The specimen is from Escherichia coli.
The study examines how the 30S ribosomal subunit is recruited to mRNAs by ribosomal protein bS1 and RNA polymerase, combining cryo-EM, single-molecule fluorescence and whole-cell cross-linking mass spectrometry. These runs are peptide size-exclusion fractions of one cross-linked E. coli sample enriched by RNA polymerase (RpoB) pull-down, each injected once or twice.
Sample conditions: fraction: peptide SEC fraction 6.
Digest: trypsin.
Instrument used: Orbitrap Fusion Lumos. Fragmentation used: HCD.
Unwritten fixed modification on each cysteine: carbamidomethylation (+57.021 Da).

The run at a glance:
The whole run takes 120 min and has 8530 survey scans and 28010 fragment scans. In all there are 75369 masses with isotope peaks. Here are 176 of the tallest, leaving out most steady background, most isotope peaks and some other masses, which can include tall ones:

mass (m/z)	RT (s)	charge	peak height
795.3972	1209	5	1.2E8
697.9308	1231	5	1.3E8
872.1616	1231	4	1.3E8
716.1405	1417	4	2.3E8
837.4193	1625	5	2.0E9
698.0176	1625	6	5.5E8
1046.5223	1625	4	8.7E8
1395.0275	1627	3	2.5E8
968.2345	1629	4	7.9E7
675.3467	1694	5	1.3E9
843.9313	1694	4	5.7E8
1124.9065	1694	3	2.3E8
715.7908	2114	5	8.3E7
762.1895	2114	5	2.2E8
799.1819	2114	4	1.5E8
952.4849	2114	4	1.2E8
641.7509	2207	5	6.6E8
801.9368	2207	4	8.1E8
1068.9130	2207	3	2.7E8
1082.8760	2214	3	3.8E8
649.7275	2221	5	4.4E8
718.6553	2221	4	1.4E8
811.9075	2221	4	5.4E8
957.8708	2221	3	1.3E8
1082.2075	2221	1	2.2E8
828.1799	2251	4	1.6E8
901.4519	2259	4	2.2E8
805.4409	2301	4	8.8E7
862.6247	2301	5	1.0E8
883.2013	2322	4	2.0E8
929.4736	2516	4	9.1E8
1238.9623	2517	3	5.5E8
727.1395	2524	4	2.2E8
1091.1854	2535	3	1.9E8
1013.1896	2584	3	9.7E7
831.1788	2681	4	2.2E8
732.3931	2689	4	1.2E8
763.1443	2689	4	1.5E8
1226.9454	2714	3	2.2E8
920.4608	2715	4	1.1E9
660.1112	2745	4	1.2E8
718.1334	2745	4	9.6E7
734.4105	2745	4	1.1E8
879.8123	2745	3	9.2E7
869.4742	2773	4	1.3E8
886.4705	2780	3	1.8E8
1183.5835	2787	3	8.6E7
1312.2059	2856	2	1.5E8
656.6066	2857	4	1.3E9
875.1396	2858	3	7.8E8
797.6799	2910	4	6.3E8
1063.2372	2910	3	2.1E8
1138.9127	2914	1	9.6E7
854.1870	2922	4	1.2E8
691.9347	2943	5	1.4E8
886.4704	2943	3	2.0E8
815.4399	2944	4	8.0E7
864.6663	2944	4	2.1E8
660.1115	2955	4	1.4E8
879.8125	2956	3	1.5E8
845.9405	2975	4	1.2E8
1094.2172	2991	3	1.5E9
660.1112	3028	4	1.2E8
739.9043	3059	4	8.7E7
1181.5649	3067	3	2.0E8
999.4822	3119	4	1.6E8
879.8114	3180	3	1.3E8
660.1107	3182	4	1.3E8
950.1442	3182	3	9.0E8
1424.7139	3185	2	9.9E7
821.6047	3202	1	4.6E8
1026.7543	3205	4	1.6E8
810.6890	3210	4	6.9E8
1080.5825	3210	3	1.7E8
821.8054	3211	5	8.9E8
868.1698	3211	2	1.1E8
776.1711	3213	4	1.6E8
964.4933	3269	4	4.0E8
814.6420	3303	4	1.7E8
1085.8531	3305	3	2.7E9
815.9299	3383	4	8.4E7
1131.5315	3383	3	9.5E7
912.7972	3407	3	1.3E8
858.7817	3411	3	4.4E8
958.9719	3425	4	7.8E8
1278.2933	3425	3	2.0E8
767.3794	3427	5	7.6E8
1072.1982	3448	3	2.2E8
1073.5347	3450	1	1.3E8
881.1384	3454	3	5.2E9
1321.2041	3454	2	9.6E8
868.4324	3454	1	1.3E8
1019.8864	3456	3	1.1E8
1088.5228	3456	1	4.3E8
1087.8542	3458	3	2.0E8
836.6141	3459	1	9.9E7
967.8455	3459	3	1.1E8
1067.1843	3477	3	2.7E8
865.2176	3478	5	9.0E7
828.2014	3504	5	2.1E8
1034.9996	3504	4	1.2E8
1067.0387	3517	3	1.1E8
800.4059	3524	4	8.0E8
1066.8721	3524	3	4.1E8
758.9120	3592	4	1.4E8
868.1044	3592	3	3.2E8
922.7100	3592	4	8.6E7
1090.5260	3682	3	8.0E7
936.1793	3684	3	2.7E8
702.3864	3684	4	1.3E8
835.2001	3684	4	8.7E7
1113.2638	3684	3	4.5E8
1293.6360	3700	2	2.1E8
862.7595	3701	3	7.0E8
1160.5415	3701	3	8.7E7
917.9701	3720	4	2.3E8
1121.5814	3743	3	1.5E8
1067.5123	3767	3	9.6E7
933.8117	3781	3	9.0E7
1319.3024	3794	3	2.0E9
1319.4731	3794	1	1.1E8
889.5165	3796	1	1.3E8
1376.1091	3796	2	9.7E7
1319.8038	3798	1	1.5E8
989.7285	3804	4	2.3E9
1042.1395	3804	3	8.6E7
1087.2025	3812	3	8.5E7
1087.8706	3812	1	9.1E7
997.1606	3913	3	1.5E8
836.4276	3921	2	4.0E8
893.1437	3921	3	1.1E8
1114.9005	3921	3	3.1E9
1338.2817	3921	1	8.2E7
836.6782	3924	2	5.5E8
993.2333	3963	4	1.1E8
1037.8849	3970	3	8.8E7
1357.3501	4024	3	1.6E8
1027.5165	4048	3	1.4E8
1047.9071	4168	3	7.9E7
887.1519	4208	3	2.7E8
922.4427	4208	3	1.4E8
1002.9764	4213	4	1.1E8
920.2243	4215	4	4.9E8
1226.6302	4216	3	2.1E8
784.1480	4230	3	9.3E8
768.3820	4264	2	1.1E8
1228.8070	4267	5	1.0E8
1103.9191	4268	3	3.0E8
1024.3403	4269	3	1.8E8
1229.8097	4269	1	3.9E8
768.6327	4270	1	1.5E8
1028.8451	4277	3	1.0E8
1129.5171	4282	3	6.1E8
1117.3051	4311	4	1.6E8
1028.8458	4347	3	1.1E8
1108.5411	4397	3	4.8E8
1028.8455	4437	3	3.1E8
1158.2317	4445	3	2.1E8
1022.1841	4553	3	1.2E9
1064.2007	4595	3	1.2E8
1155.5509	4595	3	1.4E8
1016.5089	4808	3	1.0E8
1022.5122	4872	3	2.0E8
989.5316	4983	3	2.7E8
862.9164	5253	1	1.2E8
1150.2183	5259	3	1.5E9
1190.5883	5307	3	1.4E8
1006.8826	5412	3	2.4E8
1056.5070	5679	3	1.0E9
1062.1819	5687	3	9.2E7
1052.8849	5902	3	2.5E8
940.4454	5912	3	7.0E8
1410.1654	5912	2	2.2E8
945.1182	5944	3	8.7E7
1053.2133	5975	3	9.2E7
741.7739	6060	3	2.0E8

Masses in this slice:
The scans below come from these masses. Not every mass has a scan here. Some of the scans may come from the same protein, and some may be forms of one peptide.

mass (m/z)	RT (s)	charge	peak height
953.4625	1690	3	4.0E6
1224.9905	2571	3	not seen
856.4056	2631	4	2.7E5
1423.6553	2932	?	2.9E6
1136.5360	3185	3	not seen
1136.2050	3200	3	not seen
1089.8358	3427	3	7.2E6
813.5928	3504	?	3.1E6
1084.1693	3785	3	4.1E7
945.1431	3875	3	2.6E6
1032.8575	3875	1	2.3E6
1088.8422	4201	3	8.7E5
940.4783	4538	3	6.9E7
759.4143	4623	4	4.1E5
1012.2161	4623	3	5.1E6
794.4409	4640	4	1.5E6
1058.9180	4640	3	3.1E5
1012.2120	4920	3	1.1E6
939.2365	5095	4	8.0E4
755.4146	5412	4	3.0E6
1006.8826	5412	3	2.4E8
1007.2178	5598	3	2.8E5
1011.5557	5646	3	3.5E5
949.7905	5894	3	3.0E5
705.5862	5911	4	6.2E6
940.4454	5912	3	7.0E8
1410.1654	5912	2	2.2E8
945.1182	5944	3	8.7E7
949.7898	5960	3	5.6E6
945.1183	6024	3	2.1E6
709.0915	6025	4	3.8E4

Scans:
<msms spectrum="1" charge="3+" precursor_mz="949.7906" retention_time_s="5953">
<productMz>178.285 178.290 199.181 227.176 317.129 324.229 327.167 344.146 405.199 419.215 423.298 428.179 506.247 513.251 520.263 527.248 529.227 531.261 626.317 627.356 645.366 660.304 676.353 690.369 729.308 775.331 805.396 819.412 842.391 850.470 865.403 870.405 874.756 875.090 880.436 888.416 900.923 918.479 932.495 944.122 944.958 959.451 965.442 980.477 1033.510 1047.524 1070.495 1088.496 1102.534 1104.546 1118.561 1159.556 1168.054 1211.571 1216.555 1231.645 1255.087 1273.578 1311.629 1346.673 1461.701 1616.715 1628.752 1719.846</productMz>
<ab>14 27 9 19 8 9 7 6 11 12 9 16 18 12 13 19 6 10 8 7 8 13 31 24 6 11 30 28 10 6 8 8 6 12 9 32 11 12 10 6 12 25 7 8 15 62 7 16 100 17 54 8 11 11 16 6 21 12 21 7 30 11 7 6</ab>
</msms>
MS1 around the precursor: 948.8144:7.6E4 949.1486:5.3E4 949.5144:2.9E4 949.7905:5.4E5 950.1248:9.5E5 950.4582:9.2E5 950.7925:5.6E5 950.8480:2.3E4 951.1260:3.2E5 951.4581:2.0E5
Best hit: no peptide assigned

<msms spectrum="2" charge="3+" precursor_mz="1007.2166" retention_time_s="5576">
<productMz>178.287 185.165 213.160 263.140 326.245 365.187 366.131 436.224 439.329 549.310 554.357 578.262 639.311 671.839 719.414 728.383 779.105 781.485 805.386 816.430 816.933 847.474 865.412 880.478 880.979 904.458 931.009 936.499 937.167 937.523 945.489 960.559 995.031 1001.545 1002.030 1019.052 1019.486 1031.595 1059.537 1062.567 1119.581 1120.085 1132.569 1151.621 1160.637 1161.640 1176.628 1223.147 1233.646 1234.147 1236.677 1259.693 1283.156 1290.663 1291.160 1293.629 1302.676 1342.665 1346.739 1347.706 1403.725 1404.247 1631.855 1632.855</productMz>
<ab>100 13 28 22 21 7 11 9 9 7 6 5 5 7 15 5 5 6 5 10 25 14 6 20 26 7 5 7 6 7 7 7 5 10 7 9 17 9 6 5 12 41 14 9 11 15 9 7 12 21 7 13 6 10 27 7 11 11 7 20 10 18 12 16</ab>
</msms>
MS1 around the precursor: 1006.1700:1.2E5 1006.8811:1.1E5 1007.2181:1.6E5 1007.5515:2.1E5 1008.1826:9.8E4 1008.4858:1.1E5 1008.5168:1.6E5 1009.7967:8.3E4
Best hit: no confident match

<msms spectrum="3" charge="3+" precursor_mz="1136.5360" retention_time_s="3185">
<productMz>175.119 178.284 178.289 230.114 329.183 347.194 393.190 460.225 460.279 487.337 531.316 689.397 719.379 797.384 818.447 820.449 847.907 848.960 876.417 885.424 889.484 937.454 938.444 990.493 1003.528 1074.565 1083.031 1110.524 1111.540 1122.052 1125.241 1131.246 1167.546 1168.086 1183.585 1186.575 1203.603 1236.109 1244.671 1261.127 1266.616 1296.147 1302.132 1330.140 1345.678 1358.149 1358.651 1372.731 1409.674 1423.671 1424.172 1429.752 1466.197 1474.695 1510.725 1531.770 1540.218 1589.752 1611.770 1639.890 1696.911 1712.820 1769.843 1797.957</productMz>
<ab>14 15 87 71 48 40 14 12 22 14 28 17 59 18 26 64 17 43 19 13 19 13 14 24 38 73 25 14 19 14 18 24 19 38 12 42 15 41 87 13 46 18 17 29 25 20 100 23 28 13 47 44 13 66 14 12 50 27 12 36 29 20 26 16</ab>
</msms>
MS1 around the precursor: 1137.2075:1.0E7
Best hit: TQVMTMGGMVEQQLSDAITAMHN[Deamidated]QDSDLAKR, probability 35%; alternatively TQVMTMGGMVEQQLSDAITAMHNQ[Deamidated]DSDLAKR, probability 20%; alternatively TQVMTMGGMVEQ[Deamidated]QLSDAITAMHNQDSDLAKR, probability 10%; alternatively TQVMTMGGMVEQQ[Deamidated]LSDAITAMHNQDSDLAKR, probability 10%; alternatively none of these, probability 25%
Source protein: Phosphate-specific transport system accessory protein PhoU (phoU, P0A9K7), if the peptide is right
Labelled peaks under the best match: 1358.65 is y25++, 230.11 is b2, 1474.70 is y27++, 1540.22 is y28++, 329.18 is b3, 1424.17 is y26++, 1186.58 is y21++, 1236.11 is y22++, 1330.14 is y24++, 1589.75 is y29++, 1769.84 is y16-NH3, 1167.55 is y10-NH3, 689.40 is y6, 1122.05 is y20++, 175.12 is y1, 487.34 is y4, 937.45 is y17++, 885.42 is y16-NH3++, 460.23 is b4

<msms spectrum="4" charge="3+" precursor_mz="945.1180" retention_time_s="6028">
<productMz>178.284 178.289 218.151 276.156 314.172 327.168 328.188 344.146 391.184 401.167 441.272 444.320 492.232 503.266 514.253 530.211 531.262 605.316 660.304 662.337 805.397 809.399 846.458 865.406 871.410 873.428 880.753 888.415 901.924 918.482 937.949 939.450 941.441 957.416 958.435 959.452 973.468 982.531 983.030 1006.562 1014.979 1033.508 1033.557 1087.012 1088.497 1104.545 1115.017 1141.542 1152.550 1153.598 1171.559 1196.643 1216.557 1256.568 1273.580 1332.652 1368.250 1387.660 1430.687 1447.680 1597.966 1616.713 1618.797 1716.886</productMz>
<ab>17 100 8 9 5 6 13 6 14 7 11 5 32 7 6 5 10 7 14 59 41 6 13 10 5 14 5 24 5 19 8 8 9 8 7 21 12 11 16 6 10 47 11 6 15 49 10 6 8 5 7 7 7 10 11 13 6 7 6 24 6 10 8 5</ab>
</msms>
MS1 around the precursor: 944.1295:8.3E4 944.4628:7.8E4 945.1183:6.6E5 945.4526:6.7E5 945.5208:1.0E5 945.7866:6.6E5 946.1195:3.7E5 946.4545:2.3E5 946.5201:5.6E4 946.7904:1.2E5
Best hit: GVCTLEDLAEQGIDDLADIE[Methyl]GLTDEK, probability 90%
Source protein: Transcription termination/antitermination protein NusA (nusA, P0AFF8)
Labelled peaks: 662.34 is y6, 1104.55 is y10, 1033.51 is y9, 805.40 is y7, 492.23 is y4, 1447.68 is y13, 888.42 is b8, 959.45 is b9, 918.48 is y8, 1088.50 is b10, 873.43 is y16++, 660.30 is b6, 391.18 is y3, 1332.65 is y12, 973.47 is y18++, 1273.58 is b12, 1616.71 is b15, 531.26 is b5, 941.44 is b9-H2O, 276.16 is y2, 939.45 is precursor-NH3+++, 937.95 is y17++, 401.17 is int. GIDD, 605.32 is y5, 1216.56 is b11, 503.27 is a5, 809.40 is y15++, 344.15 is int. IDD, 314.17 is int. LAE

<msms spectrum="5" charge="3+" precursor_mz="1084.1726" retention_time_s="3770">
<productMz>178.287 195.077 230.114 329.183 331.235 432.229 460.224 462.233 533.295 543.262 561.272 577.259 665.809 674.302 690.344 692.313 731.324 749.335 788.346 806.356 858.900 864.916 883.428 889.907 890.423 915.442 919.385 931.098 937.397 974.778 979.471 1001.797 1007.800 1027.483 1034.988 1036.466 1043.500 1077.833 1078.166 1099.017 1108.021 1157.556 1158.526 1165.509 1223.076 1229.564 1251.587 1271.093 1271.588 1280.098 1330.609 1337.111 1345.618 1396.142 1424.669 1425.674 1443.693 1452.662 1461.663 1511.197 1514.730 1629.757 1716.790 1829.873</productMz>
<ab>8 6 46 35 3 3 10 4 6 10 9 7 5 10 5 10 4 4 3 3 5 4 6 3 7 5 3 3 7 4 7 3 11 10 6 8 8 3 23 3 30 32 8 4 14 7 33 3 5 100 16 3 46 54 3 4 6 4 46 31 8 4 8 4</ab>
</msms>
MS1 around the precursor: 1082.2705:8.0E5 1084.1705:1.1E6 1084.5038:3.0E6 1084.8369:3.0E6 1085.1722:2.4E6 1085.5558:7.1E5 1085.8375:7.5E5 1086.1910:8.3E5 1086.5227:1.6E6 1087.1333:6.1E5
Best hit: TQVMTMGGMVEQQLSDAITAMHNQDSDLAK, probability 99%
Source protein: Phosphate-specific transport system accessory protein PhoU (phoU, P0A9K7)
Labelled peaks: 1280.10 is y24++, 1396.14 is y26++, 230.11 is b2, 1461.66 is y27++, 1345.62 is y25++, 329.18 is b3, 1251.59 is y23++, 1157.56 is y21++, 1511.20 is y28++, 1108.02 is y20++, 1078.17 is precursor-H2O+++, 1330.61 is y12, 1223.08 is y22++, 1007.80 is y28+++, 692.31 is b6, 674.30 is b6-H2O, 460.22 is b4, 543.26 is b5-H2O, 1027.48 is y9, 561.27 is b5, 1036.47 is b10, 1043.50 is y19++, 1158.53 is y10, 1716.79 is y16, 1514.73 is y14, 937.40 is b9, 1229.56 is y11, 890.42 is y8, 979.47 is y18++, 533.30 is y5, 1034.99 is y19-NH3++, 1443.69 is y13, 915.44 is y17++, 1271.59 is y24-NH3++, 665.81 is y12++, 858.90 is y16++, 1452.66 is y27-H2O++, 749.34 is b7, 1829.87 is y17, 1165.51 is b11, 731.32 is b7-H2O, 1425.67 is y13-H2O, 974.78 is y27+++, 1629.76 is y15, 806.36 is b8, 331.24 is y3, 788.35 is b8-H2O, 1271.09 is y24-H2O++, 1337.11 is y25-NH3++, 432.23 is a4, 1099.02 is y20-H2O++, 919.39 is b9-H2O

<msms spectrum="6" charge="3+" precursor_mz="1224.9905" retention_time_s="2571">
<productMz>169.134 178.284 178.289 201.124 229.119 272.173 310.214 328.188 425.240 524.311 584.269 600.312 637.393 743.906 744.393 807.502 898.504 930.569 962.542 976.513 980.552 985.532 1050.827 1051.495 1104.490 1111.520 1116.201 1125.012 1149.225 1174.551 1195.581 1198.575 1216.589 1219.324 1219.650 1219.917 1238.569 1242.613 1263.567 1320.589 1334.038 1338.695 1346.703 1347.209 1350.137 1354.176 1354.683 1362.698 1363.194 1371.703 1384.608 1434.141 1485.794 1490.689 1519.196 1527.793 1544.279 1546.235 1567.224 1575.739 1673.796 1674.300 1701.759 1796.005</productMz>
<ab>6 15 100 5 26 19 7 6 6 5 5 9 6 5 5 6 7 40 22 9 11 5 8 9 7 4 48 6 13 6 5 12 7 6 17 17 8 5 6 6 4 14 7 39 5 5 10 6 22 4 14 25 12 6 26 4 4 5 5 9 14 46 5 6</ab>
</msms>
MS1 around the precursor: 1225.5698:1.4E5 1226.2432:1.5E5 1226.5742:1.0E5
Best hit: unknown

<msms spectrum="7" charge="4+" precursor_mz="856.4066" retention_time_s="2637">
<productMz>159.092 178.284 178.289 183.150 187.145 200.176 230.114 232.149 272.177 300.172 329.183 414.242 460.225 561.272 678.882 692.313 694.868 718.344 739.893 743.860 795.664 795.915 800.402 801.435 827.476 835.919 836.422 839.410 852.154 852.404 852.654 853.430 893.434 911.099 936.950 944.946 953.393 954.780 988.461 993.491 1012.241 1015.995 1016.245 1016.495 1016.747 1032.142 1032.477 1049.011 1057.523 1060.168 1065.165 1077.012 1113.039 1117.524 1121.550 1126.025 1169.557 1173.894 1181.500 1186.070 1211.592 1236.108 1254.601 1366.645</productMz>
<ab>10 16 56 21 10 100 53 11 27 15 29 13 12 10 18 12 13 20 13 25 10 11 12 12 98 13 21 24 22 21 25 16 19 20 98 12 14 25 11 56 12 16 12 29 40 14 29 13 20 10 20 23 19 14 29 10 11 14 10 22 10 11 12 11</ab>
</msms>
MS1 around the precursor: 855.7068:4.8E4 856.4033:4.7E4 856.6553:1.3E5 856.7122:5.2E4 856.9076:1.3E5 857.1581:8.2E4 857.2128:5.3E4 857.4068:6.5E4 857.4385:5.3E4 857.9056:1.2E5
Relative to scan 5, this peptide measures about 172.10 Da heavier. Recurring here: that scan's b2, b3, b4, b5 and b6. Moved by the same mass, divided by the ion's charge: that scan's y27+++ to 1032.14 (y28+++ here), y28+++ to 1065.17 (y29+++ here).
Best hit: TQVMTMGGM[Oxidation]VEQQLSDAITAMHNQDSDLAKR, probability 80%; alternatively TQVMTM[Oxidation]GGMVEQQLSDAITAMHNQDSDLAKR, probability 20%
Source protein: Phosphate-specific transport system accessory protein PhoU (phoU, P0A9K7)
Labelled peaks under the best match: 936.95 is y17++, 993.49 is y18++, 230.11 is b2, 329.18 is b3, 1121.55 is y20++, 1032.48 is y28+++ isotope, 743.86 is y13++, 852.65 is precursor-NH3++++ 2nd isotope, 954.78 is y26+++, 1186.07 is y21++, 852.15 is precursor-NH3++++, 836.42 is y15++ isotope, 852.40 is precursor-NH3++++ isotope, 1057.52 is y19++, 1065.17 is y29+++, 911.10 is y25+++, 893.43 is y16++, 1113.04 is y20-NH3++, 953.39 is b9, 1032.14 is y28+++, 1049.01 is y19-NH3++, 835.92 is y15++, 460.23 is b4, 692.31 is b6, 800.40 is y14++, 988.46 is y27+++, 561.27 is b5, 1181.50 is b11

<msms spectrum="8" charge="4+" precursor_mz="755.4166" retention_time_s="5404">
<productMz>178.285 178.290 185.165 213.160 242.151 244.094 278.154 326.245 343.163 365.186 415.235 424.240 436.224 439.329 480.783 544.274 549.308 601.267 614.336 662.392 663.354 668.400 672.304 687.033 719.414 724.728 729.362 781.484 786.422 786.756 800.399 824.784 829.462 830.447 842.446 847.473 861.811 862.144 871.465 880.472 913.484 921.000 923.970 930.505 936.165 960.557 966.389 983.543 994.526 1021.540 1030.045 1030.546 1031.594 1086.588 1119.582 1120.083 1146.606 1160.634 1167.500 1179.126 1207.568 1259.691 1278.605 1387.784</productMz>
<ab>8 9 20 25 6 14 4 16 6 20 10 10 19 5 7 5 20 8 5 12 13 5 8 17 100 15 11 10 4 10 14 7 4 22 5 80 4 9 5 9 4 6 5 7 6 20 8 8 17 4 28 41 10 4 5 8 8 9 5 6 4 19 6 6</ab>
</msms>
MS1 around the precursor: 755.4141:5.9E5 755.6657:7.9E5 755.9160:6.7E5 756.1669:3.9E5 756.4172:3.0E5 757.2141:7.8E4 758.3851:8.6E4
Best hit: VLLLDNLSDYIKPGMSVEAIQGIIASMK, probability 99%
Source protein: Pole-localizer protein TmaR (tmaR, P0A8M8)
Labelled peaks: 719.41 is y7, 847.47 is y8, 1030.55 is b19++ isotope, 1030.05 is b19++, 213.16 is b2, 830.45 is y8-NH3, 960.56 is y9, 365.19 is y3, 549.31 is y5, 185.17 is a2, 1259.69 is b11, 436.22 is y4, 994.53 is b18++, 326.25 is b3, 662.39 is y6, 424.24 is y8++, 415.24 is y8-H2O++, 781.48 is b7, 1031.59 is y10, 880.47 is b16++, 1160.63 is y11, 1146.61 is b10, 601.27 is int. PGMSVE, 1120.08 is y21++ isotope, 983.54 is b9, 480.78 is y9++, 921.00 is b17-H2O++, 343.16 is int. LDN, 936.17 is y26+++, 242.15 is int. IQ, 1179.13 is b22++, 1387.78 is b12, 871.47 is b16-H2O++, 1119.58 is y21++, 668.40 is b6, 439.33 is b4, 1021.54 is b19-NH3++, 829.46 is y8-H2O, 278.15 is y2, 1086.59 is b20++

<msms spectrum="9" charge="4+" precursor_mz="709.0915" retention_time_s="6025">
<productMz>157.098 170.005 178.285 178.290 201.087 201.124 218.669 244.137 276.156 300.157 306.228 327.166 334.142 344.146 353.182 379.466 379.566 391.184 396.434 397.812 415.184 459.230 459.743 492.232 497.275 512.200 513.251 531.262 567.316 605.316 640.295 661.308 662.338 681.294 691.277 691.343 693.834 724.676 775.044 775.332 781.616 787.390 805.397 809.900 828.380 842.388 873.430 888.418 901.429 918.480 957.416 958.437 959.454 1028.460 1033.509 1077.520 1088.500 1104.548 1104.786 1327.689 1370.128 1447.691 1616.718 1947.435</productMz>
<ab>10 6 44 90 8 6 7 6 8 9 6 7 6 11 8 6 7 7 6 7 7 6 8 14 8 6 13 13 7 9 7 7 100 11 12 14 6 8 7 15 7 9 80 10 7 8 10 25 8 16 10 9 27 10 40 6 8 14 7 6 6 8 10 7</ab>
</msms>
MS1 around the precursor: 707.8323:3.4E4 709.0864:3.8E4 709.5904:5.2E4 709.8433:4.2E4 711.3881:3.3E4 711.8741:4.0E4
Same neutral mass as scan 4, in a different charge state and at about the same time. The peaks in common include that scan's y5, y6, y7, y8, y9, y10, y13 and y16++.
Best hit: GVCTLEDLAEQGIDDLADIE[Methyl]GLTDEK, probability 90%
Source protein: Transcription termination/antitermination protein NusA (nusA, P0AFF8)
Labelled peaks: 662.34 is y6, 805.40 is y7, 1033.51 is y9, 959.45 is b9, 888.42 is b8, 918.48 is y8, 775.33 is b7, 1104.55 is y10, 492.23 is y4, 513.25 is b5-H2O, 531.26 is b5, 344.15 is int. IDD, 1616.72 is b15, 873.43 is y16++, 157.10 is b2, 300.16 is int. DLA, 787.39 is y7-H2O, 605.32 is y5, 276.16 is y2, 1447.69 is y13, 201.09 is int. AE, 1088.50 is b10, 459.74 is y8++, 415.18 is int. DDLA, 391.18 is y3

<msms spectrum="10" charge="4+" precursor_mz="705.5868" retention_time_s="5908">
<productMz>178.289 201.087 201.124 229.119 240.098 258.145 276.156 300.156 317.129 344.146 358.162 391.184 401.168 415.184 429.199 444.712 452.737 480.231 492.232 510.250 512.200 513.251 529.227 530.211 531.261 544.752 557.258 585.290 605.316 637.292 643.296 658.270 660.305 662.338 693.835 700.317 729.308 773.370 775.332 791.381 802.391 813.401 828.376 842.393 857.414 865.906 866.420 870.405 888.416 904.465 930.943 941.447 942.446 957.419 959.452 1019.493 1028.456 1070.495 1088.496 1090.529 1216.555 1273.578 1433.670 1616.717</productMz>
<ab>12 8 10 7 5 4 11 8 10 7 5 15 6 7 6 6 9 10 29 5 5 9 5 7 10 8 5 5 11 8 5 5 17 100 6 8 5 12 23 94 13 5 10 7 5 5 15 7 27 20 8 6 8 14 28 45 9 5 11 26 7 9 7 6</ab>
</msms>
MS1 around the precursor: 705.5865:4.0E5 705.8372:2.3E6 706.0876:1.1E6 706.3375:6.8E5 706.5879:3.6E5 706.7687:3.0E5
Compared with scan 4, the neutral mass is about 14.01 Da lighter. Recurring here: scan 4's b11, b12, b15, y2, y3, y4, y5 and y6. Shifted by that mass: scan 4's y7 to 791.38, y8 to 904.47, y9 to 1019.49, y10 to 1090.53, y13 to 1433.67.
Best hit: GVCTLEDLAEQGIDDLADIEGLTDEK, probability 99%
Source protein: Transcription termination/antitermination protein NusA (nusA, P0AFF8)
Labelled peaks: 662.34 is y6, 791.38 is y7, 1019.49 is y9, 492.23 is y4, 959.45 is b9, 888.42 is b8, 1090.53 is y10, 775.33 is b7, 904.47 is y8, 660.31 is b6, 391.18 is y3, 866.42 is y16++, 802.39 is y15++, 773.37 is y7-H2O, 605.32 is y5, 1088.50 is b10, 276.16 is y2, 531.26 is b5, 201.12 is int. DL-CO, 317.13 is b3, 1273.58 is b12, 452.74 is y8++, 513.25 is b5-H2O, 201.09 is int. AE, 930.94 is y17++, 300.16 is int. DLA, 415.18 is int. DDLA, 344.15 is int. IDD, 229.12 is int. DL, 1433.67 is y13, 870.41 is b8-H2O, 1216.56 is b11, 941.45 is b9-H2O, 401.17 is int. GIDD, 1616.72 is b15, 429.20 is int. EDLA, 510.25 is y9++, 857.41 is y16-H2O++, 358.16 is int. LED, 1070.50 is b10-H2O, 258.15 is y2-H2O

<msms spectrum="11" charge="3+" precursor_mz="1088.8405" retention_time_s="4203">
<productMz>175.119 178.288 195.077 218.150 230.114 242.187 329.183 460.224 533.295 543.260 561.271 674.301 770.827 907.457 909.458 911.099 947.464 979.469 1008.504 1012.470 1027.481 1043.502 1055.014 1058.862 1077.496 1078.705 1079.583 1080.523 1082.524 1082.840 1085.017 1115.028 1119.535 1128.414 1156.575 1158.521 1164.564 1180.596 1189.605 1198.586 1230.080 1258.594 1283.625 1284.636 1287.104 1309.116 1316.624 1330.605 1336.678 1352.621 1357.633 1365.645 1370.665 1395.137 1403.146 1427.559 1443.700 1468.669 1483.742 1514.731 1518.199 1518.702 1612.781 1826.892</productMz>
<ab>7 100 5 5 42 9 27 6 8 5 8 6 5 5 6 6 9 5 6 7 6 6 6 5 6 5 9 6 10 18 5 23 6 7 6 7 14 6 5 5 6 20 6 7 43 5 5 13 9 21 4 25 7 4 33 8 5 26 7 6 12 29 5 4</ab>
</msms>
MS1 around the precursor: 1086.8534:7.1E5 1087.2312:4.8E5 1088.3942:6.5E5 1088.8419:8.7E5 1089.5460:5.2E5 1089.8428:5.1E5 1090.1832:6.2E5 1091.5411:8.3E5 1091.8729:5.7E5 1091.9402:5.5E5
Relative to scan 5, this peptide measures about 14.00 Da heavier. Recurring here: that scan's y5, y9, y10, y12, y13, y14, y18++ and y19++. Moved by the same mass, divided by the ion's charge: scan 5's y20++ to 1115.03, y21++ to 1164.56, y22++ to 1230.08, y23++ to 1258.59, y24++ to 1287.10.
Best hit: TQVMTMGGMVE[Methyl]QQLSDAITAMHNQDSDLAK, probability 85%; alternatively none of these, probability 15%
Source protein: Phosphate-specific transport system accessory protein PhoU (phoU, P0A9K7)
Labelled peaks: 1287.10 is y24++, 230.11 is b2, 1403.15 is y26++, 1518.70 is y28++ isotope, 329.18 is b3, 1468.67 is y27++, 1115.03 is y20++, 1352.62 is y25++, 1258.59 is y23++, 1082.84 is precursor-H2O+++, 1164.56 is y21++, 1330.61 is y12, 1518.20 is y28++, 561.27 is b5, 533.30 is y5, 1012.47 is y28+++, 1158.52 is y10, 1230.08 is y22++, 674.30 is b6-H2O, 460.22 is b4, 1027.48 is y9, 1514.73 is y14, 1043.50 is y19++, 543.26 is b5-H2O, 218.15 is y2, 1443.70 is y13, 979.47 is y18++

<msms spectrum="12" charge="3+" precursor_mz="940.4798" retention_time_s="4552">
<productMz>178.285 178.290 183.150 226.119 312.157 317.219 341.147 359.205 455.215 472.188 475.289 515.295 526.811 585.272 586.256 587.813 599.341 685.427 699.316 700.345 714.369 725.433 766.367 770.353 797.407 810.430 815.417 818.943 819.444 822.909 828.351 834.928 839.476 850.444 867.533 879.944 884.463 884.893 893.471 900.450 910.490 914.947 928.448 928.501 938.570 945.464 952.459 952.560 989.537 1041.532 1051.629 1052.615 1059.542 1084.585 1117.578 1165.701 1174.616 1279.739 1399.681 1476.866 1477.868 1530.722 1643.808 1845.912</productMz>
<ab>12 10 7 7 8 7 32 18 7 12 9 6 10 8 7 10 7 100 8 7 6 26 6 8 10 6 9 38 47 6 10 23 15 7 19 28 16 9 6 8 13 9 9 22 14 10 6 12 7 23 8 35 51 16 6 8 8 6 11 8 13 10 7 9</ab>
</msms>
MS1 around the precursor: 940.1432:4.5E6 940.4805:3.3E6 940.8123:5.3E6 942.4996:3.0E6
Best hit: VIEGDKNVN[Deamidated]MMEVAIDEACVRIIAK picked at isotope +1, probability 15%; alternatively SNPLIERMRFLGIYSNNLDEFYK, probability 10%; alternatively VIEGDKN[Deamidated]VNMMEVAIDEACVRIIAK picked at isotope +1, probability 10%; alternatively none of these, probability 65%
Source protein: Phosphate-specific transport system accessory protein PhoU (phoU, P0A9K7), if the peptide is right
Labelled peaks under the best match: 587.81 is y10++, 1174.62 is y10, 850.44 is y15-H2O++, 766.37 is b14++, 822.91 is b15++, 952.46 is b9-H2O

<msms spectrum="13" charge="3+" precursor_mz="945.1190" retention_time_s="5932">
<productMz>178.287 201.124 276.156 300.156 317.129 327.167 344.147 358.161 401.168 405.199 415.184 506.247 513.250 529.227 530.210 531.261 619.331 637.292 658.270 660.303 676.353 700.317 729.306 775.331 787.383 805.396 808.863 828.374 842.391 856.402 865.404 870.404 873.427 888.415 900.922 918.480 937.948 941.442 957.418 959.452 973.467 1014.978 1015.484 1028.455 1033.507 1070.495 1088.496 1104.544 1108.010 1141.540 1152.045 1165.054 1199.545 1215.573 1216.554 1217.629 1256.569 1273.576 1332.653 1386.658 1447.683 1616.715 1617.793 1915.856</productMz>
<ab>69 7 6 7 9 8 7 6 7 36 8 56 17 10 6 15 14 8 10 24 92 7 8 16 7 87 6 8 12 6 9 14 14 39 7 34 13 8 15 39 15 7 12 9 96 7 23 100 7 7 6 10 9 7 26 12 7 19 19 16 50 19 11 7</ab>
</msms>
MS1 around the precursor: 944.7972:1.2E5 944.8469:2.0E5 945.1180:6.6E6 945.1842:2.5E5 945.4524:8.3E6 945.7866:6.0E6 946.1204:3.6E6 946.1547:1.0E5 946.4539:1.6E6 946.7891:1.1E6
Best hit: unidentified

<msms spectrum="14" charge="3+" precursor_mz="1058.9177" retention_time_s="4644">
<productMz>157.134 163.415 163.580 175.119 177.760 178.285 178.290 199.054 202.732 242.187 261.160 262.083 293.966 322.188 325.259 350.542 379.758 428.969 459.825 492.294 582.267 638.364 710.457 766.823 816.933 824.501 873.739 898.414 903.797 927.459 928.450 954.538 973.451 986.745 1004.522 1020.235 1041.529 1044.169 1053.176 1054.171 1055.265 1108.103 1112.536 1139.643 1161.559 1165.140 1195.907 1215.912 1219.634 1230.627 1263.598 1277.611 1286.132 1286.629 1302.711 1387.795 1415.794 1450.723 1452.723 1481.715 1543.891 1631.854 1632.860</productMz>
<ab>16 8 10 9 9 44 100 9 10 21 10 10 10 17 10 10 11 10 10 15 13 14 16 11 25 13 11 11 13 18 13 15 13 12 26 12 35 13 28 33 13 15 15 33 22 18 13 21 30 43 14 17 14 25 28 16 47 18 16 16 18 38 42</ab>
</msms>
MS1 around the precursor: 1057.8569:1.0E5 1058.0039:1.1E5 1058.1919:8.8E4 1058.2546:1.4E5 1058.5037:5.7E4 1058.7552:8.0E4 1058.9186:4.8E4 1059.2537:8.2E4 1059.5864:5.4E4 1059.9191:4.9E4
Against scan 8, this peptide measures about 156.09 Da heavier. Moved by the same mass: that scan's b6 to 824.50 (b7 here), b9 to 1139.64 (b10 here), b10 to 1302.71 (b11 here), b11 to 1415.79 (b12 here), b12 to 1543.89 (b13 here).
Best hit: RVLLLDNLSDYIKPGMSVEAIQGIIASMK, probability 90%
Source protein: Pole-localizer protein TmaR (tmaR, P0A8M8)
Labelled peaks: 1415.79 is b12, 1632.86 is y16 isotope, 1631.85 is y16, 1139.64 is b10, 1302.71 is b11, 1543.89 is b13, 1387.80 is a12, 710.46 is b6, 1108.10 is b20++, 824.50 is b7

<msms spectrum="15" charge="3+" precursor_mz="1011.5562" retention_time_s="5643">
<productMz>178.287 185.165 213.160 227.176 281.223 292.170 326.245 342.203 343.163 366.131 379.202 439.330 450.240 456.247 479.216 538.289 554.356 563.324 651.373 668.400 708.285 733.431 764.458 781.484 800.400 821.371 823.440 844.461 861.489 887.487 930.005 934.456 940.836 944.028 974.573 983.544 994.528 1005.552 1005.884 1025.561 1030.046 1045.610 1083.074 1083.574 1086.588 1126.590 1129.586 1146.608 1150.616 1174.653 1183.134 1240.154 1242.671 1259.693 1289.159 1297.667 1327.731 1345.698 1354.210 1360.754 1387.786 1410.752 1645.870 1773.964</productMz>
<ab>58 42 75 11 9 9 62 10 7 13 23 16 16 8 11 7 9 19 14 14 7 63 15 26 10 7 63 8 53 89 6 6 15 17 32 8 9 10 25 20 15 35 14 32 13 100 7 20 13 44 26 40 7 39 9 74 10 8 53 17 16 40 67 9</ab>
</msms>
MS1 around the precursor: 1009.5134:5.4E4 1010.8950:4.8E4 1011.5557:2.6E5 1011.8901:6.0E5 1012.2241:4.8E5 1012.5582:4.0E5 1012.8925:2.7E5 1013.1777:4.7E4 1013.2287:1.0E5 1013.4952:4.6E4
Best hit: unknown

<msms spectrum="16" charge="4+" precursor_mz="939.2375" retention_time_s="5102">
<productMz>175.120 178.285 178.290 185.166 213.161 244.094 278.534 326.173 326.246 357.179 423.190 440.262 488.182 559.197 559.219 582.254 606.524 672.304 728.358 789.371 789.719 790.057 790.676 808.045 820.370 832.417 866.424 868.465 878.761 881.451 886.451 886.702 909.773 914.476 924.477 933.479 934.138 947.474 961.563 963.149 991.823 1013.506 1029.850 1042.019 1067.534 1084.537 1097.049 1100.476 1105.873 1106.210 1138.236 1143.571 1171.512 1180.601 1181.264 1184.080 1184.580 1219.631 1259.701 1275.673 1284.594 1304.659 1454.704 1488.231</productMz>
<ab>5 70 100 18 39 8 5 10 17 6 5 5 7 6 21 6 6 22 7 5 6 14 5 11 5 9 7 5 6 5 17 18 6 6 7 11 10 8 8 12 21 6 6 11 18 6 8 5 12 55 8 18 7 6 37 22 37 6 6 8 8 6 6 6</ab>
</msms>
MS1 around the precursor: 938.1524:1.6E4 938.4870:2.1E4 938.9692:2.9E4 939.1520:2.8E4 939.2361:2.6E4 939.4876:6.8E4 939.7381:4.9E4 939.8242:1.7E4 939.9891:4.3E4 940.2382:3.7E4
Compared with scan 8, this peptide measures about 735.28 Da heavier. Shared peaks include that scan's b2, b3 and b11. Shifted by that mass, divided by the ion's charge: scan 8's y3 to 1100.48 (y9 here), y4 to 1171.51 (y10 here), y5 to 1284.59 (y11 here), y7 to 1454.70 (y13 here), y26+++ to 1181.26 (y32+++ here).
Best hit: VLLLDNLSDYIKPGMSVEAIQGIIASMKGDYEDR, probability 90%
Source protein: Pole-localizer protein TmaR (tmaR, P0A8M8)
Labelled peaks: 213.16 is b2, 1184.58 is y22++ isotope, 1181.26 is y32+++, 1184.08 is y22++, 991.82 is y27+++, 1067.53 is y29+++, 1143.57 is y31+++, 185.17 is a2, 326.25 is b3, 790.06 is y22+++ isotope, 1105.87 is y30+++, 832.42 is y23+++, 1284.59 is y11, 1171.51 is y10, 924.48 is y25+++, 914.48 is y33++++, 1304.66 is y24++, 1454.70 is y13, 582.25 is y4, 1259.70 is b11, 789.72 is y22+++, 175.12 is y1, 1100.48 is y9

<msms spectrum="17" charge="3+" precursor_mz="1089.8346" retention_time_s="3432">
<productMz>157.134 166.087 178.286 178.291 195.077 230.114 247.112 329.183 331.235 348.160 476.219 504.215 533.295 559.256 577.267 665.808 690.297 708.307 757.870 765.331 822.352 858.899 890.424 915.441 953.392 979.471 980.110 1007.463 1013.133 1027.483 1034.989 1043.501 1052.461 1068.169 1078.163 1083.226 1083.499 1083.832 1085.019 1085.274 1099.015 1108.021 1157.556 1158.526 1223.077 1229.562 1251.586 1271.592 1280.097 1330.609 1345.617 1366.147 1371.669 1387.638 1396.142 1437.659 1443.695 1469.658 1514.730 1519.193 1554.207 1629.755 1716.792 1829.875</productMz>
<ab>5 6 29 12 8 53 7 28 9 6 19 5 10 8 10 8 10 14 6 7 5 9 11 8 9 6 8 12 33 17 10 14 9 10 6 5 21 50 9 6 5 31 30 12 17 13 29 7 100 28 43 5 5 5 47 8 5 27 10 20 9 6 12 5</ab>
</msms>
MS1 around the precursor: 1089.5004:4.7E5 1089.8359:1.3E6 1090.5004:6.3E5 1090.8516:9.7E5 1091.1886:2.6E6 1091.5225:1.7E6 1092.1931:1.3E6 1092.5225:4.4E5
Best hit: TQVM[Oxidation]TMGGMVEQQLSDAITAMHNQDSDLAK picked at isotope +1, probability 99%
Source protein: Phosphate-specific transport system accessory protein PhoU (phoU, P0A9K7)
Labelled peaks: 1280.10 is y24++, 230.11 is b2, 1083.83 is precursor-NH3+++, 1396.14 is y26++, 1345.62 is y25++, 1013.13 is y28+++, 1108.02 is y20++, 1157.56 is y21++, 1251.59 is y23++, 329.18 is b3, 1330.61 is y12, 1469.66 is y27++, 1083.50 is precursor-H2O+++, 1519.19 is y28++, 476.22 is b4, 1223.08 is y22++, 1027.48 is y9, 708.31 is b6, 1043.50 is y19++, 1229.56 is y11, 1158.53 is y10, 1716.79 is y16, 890.42 is y8, 1514.73 is y14, 533.30 is y5, 1068.17 is precursor-CH4SO+++, 1034.99 is y19-NH3++, 690.30 is b6-H2O, 577.27 is b5, 331.24 is y3, 858.90 is y16++, 953.39 is b9, 1052.46 is b10, 980.11 is y27+++, 915.44 is y17++, 559.26 is b5-H2O, 665.81 is y12++, 1437.66 is y27-CH4SO++, 1271.59 is y24-NH3++, 247.11 is int. VM[Oxidation], 765.33 is b7, 348.16 is int. VM[Oxidation]T, 757.87 is y14++, 979.47 is y18++, 1629.76 is y15, 822.35 is b8, 1443.70 is y13, 1829.88 is y17, 1099.02 is y20-H2O++, 1387.64 is y26-NH3++

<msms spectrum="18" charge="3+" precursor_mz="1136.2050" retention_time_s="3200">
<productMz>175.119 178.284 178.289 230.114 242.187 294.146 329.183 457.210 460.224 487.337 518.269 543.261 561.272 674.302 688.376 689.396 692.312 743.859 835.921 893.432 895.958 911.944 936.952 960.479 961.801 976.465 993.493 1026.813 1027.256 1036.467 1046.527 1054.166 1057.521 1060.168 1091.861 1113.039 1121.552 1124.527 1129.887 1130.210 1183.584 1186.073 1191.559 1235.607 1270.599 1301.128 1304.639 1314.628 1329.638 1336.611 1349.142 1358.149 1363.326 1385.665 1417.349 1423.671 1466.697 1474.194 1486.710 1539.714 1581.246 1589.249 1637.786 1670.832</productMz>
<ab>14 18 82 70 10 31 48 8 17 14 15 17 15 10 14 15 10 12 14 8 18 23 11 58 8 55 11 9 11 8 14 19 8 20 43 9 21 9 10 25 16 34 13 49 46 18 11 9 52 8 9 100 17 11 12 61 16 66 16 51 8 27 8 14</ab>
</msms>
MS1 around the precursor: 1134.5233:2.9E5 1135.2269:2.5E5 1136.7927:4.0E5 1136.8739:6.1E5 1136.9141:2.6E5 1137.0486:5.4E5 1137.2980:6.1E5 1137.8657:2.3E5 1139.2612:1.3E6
Relative to scan 5, this peptide measures about 156.10 Da heavier. The peaks in common include scan 5's b2, b3, b4, b5, b6 and b10. Shifted by that mass: scan 5's y3 to 487.34 (y4 here), y5 to 689.40 (y6 here), y8 to 1046.53 (y9 here), y9 to 1183.58 (y10 here), y10 to 1314.63 (y11 here).
Best hit: TQVMTMGGMVEQQLSDAITAMHNQDSDLAKR, probability 99%
Source protein: Phosphate-specific transport system accessory protein PhoU (phoU, P0A9K7)
Labelled peaks: 1358.15 is y25++, 230.11 is b2, 1474.19 is y27++, 1423.67 is y26++, 1329.64 is y24++, 1539.71 is y28++, 1235.61 is y22++, 329.18 is b3, 1186.07 is y21++, 1589.25 is y29++, 1130.21 is precursor-H2O+++, 1121.55 is y20++, 1301.13 is y23++, 460.22 is b4, 543.26 is b5-H2O, 1486.71 is y13, 1183.58 is y10, 689.40 is y6, 561.27 is b5, 487.34 is y4, 1046.53 is y9, 175.12 is y1, 835.92 is y15++, 1670.83 is y15, 743.86 is y13++, 936.95 is y17++, 993.49 is y18++, 1385.67 is y12, 674.30 is b6-H2O, 692.31 is b6, 1113.04 is y20-NH3++, 1026.81 is y28+++, 1314.63 is y11, 1349.14 is y25-H2O++, 1057.52 is y19++, 1036.47 is b10, 893.43 is y16++

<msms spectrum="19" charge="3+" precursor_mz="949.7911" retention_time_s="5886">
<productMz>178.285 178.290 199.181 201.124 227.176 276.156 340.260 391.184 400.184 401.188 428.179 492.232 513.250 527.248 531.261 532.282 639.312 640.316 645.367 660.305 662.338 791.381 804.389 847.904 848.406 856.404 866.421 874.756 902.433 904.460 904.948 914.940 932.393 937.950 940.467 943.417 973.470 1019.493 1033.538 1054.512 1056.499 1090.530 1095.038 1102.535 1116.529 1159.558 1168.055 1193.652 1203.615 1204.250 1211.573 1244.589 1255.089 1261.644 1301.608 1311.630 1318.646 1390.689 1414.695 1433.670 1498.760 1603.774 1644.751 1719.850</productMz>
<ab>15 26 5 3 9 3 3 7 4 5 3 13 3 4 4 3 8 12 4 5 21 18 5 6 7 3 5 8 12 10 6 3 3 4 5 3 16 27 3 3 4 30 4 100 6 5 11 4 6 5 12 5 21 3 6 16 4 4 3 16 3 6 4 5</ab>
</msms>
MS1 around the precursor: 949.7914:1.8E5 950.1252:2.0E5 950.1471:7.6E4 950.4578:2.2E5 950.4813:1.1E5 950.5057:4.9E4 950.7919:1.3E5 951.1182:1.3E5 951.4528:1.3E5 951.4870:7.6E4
Best hit: no peptide assigned

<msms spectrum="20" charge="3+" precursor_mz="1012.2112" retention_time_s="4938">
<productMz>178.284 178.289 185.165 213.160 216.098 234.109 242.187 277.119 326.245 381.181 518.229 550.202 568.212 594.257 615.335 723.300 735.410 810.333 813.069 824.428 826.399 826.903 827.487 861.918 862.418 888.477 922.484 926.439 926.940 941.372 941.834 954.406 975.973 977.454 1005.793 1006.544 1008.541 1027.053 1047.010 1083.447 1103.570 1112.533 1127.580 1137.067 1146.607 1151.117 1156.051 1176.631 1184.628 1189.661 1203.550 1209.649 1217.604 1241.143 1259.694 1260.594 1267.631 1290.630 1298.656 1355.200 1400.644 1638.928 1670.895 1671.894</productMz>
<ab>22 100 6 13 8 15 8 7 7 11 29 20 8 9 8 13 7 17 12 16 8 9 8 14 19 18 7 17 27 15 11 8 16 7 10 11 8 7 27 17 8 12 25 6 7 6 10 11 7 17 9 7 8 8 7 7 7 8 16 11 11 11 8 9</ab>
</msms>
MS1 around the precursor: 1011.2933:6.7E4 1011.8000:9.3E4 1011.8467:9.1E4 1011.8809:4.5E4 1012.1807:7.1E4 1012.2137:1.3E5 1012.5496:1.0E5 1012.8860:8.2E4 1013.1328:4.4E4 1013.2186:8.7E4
Relative to scan 8, this peptide measures about 15.97 Da heavier. The peaks in common include scan 8's b2, b3, b10 and b11. Shifted by that mass, divided by the ion's charge: scan 8's y11 to 1176.63, y21++ to 1127.58.
Best hit: VLLLDNLSDYIKPGMSVEAIQGIIASM[Oxidation]K, probability 90%
Source protein: Pole-localizer protein TmaR (tmaR, P0A8M8)
Labelled peaks: 1127.58 is y21++, 888.48 is y17++, 1298.66 is y24++, 824.43 is y16++, 213.16 is b2, 1355.20 is y25++, 1006.54 is precursor-NH3+++, 381.18 is y3, 1176.63 is y11, 1241.14 is y23++, 277.12 is y2-NH3, 1146.61 is b10, 326.25 is b3, 735.41 is y7, 1259.69 is b11, 185.17 is a2

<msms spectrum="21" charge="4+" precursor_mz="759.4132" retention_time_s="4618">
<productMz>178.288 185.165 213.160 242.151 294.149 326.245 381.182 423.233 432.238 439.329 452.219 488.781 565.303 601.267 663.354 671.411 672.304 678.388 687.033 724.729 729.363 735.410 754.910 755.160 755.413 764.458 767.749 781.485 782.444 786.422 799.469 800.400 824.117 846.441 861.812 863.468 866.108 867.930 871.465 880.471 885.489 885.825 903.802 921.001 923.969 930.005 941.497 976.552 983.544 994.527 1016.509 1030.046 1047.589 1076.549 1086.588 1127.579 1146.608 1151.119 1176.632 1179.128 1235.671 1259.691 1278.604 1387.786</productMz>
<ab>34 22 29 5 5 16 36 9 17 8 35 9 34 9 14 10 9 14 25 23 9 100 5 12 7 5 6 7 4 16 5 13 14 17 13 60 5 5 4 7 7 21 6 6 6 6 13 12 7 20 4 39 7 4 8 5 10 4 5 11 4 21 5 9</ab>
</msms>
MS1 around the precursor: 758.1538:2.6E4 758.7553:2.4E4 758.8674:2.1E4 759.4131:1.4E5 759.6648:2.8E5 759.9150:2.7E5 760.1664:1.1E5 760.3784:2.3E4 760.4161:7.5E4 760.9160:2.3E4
Same neutral mass as scan 20, in a different charge state, but 5 min earlier. Recurring here: scan 20's b2, b3, b10, b11, y3, y7, y11 and y21++.
Best hit: VLLLDNLSDYIKPGMSVEAIQGIIASM[Oxidation]K, probability 99%
Source protein: Pole-localizer protein TmaR (tmaR, P0A8M8)
Labelled peaks: 735.41 is y7, 863.47 is y8, 1030.05 is b19++, 381.18 is y3, 452.22 is y4, 565.30 is y5, 213.16 is b2, 185.17 is a2, 1259.69 is b11, 994.53 is b18++, 432.24 is y8++, 846.44 is y8-NH3, 326.25 is b3, 678.39 is y6, 941.50 is y26+++, 976.55 is y9, 755.16 is precursor-NH3++++, 1179.13 is b22++, 671.41 is y7-CH4SO, 1146.61 is b10, 423.23 is y8-H2O++, 488.78 is y9++, 601.27 is int. PGMSVE, 1387.79 is b12, 1086.59 is b20++, 439.33 is b4, 983.54 is b9, 781.49 is b7, 755.41 is precursor-NH3++++ isotope, 1047.59 is y10, 880.47 is b16++, 903.80 is y25+++, 930.01 is b17++, 921.00 is b17-H2O++, 1176.63 is y11, 866.11 is y24+++, 1127.58 is y21++, 799.47 is y8-CH4SO, 242.15 is int. IQ, 754.91 is precursor-H2O++++, 764.46 is b7-NH3, 294.15 is y2, 1235.67 is b23++, 871.47 is b16-H2O++

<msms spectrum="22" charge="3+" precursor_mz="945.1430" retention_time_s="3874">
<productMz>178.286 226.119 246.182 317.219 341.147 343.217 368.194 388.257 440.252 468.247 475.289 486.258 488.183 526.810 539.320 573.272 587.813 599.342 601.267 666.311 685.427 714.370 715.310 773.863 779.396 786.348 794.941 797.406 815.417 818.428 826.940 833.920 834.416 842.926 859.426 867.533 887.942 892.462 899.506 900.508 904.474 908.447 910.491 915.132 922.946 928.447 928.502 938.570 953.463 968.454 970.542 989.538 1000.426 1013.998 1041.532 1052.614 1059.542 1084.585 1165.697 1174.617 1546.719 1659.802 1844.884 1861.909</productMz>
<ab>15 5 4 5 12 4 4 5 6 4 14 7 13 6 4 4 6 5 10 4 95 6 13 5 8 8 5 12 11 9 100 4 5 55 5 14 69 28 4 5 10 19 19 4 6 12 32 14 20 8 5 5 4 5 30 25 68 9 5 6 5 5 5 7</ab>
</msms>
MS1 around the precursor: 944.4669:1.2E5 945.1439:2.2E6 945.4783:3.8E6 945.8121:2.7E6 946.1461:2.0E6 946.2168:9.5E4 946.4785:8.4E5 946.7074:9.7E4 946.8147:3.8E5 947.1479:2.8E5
Best hit: none found

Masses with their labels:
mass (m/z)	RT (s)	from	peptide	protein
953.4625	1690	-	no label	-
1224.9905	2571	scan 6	no label	-
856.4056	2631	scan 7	TQVMTMGGM[Oxidation]VEQQLSDAITAMHNQDSDLAKR (site uncertain)	phoU
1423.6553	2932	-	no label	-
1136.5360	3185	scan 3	TQVMTMGGMVEQQLSDAITAMHN[Deamidated]QDSDLAKR (only a guess)	phoU, if the peptide is right
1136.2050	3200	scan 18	TQVMTMGGMVEQQLSDAITAMHNQDSDLAKR	phoU
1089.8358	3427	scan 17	TQVM[Oxidation]TMGGMVEQQLSDAITAMHNQDSDLAK picked at isotope +1	phoU
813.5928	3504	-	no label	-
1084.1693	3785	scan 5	TQVMTMGGMVEQQLSDAITAMHNQDSDLAK	phoU
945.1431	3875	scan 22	no label	-
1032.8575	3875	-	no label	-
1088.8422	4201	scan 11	TQVMTMGGMVE[Methyl]QQLSDAITAMHNQDSDLAK	phoU
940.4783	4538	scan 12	VIEGDKNVN[Deamidated]MMEVAIDEACVRIIAK picked at isotope +1 (only a guess)	phoU, if the peptide is right
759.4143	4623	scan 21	VLLLDNLSDYIKPGMSVEAIQGIIASM[Oxidation]K	tmaR
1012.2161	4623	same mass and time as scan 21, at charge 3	VLLLDNLSDYIKPGMSVEAIQGIIASM[Oxidation]K	tmaR
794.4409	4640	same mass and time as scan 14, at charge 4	RVLLLDNLSDYIKPGMSVEAIQGIIASMK	tmaR
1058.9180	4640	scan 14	RVLLLDNLSDYIKPGMSVEAIQGIIASMK	tmaR
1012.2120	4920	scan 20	VLLLDNLSDYIKPGMSVEAIQGIIASM[Oxidation]K	tmaR
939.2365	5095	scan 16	VLLLDNLSDYIKPGMSVEAIQGIIASMKGDYEDR	tmaR
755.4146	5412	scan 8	VLLLDNLSDYIKPGMSVEAIQGIIASMK	tmaR
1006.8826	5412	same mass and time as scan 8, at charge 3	VLLLDNLSDYIKPGMSVEAIQGIIASMK	tmaR
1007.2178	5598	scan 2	no label	-
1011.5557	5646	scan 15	no label	-
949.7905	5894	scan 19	no label	-
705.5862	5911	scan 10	GVCTLEDLAEQGIDDLADIEGLTDEK	nusA
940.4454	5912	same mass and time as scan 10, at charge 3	GVCTLEDLAEQGIDDLADIEGLTDEK	nusA
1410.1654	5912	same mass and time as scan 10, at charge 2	GVCTLEDLAEQGIDDLADIEGLTDEK	nusA
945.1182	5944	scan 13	no label	-
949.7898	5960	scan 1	no label	-
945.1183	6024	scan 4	GVCTLEDLAEQGIDDLADIE[Methyl]GLTDEK	nusA
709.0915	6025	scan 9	GVCTLEDLAEQGIDDLADIE[Methyl]GLTDEK	nusA

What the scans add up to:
- Scans 5, 7, 11, 17 and 18: 2 peptides of Phosphate-specific transport system accessory protein PhoU (phoU, P0A9K7). These scans cover residues 23-53 of its 241 residues. Scans 3 and 12 may belong here too.
- Scans 8, 14, 16, 20 and 21: 3 peptides of Pole-localizer protein TmaR (tmaR, P0A8M8). These scans cover residues 41-75 of its 109 residues.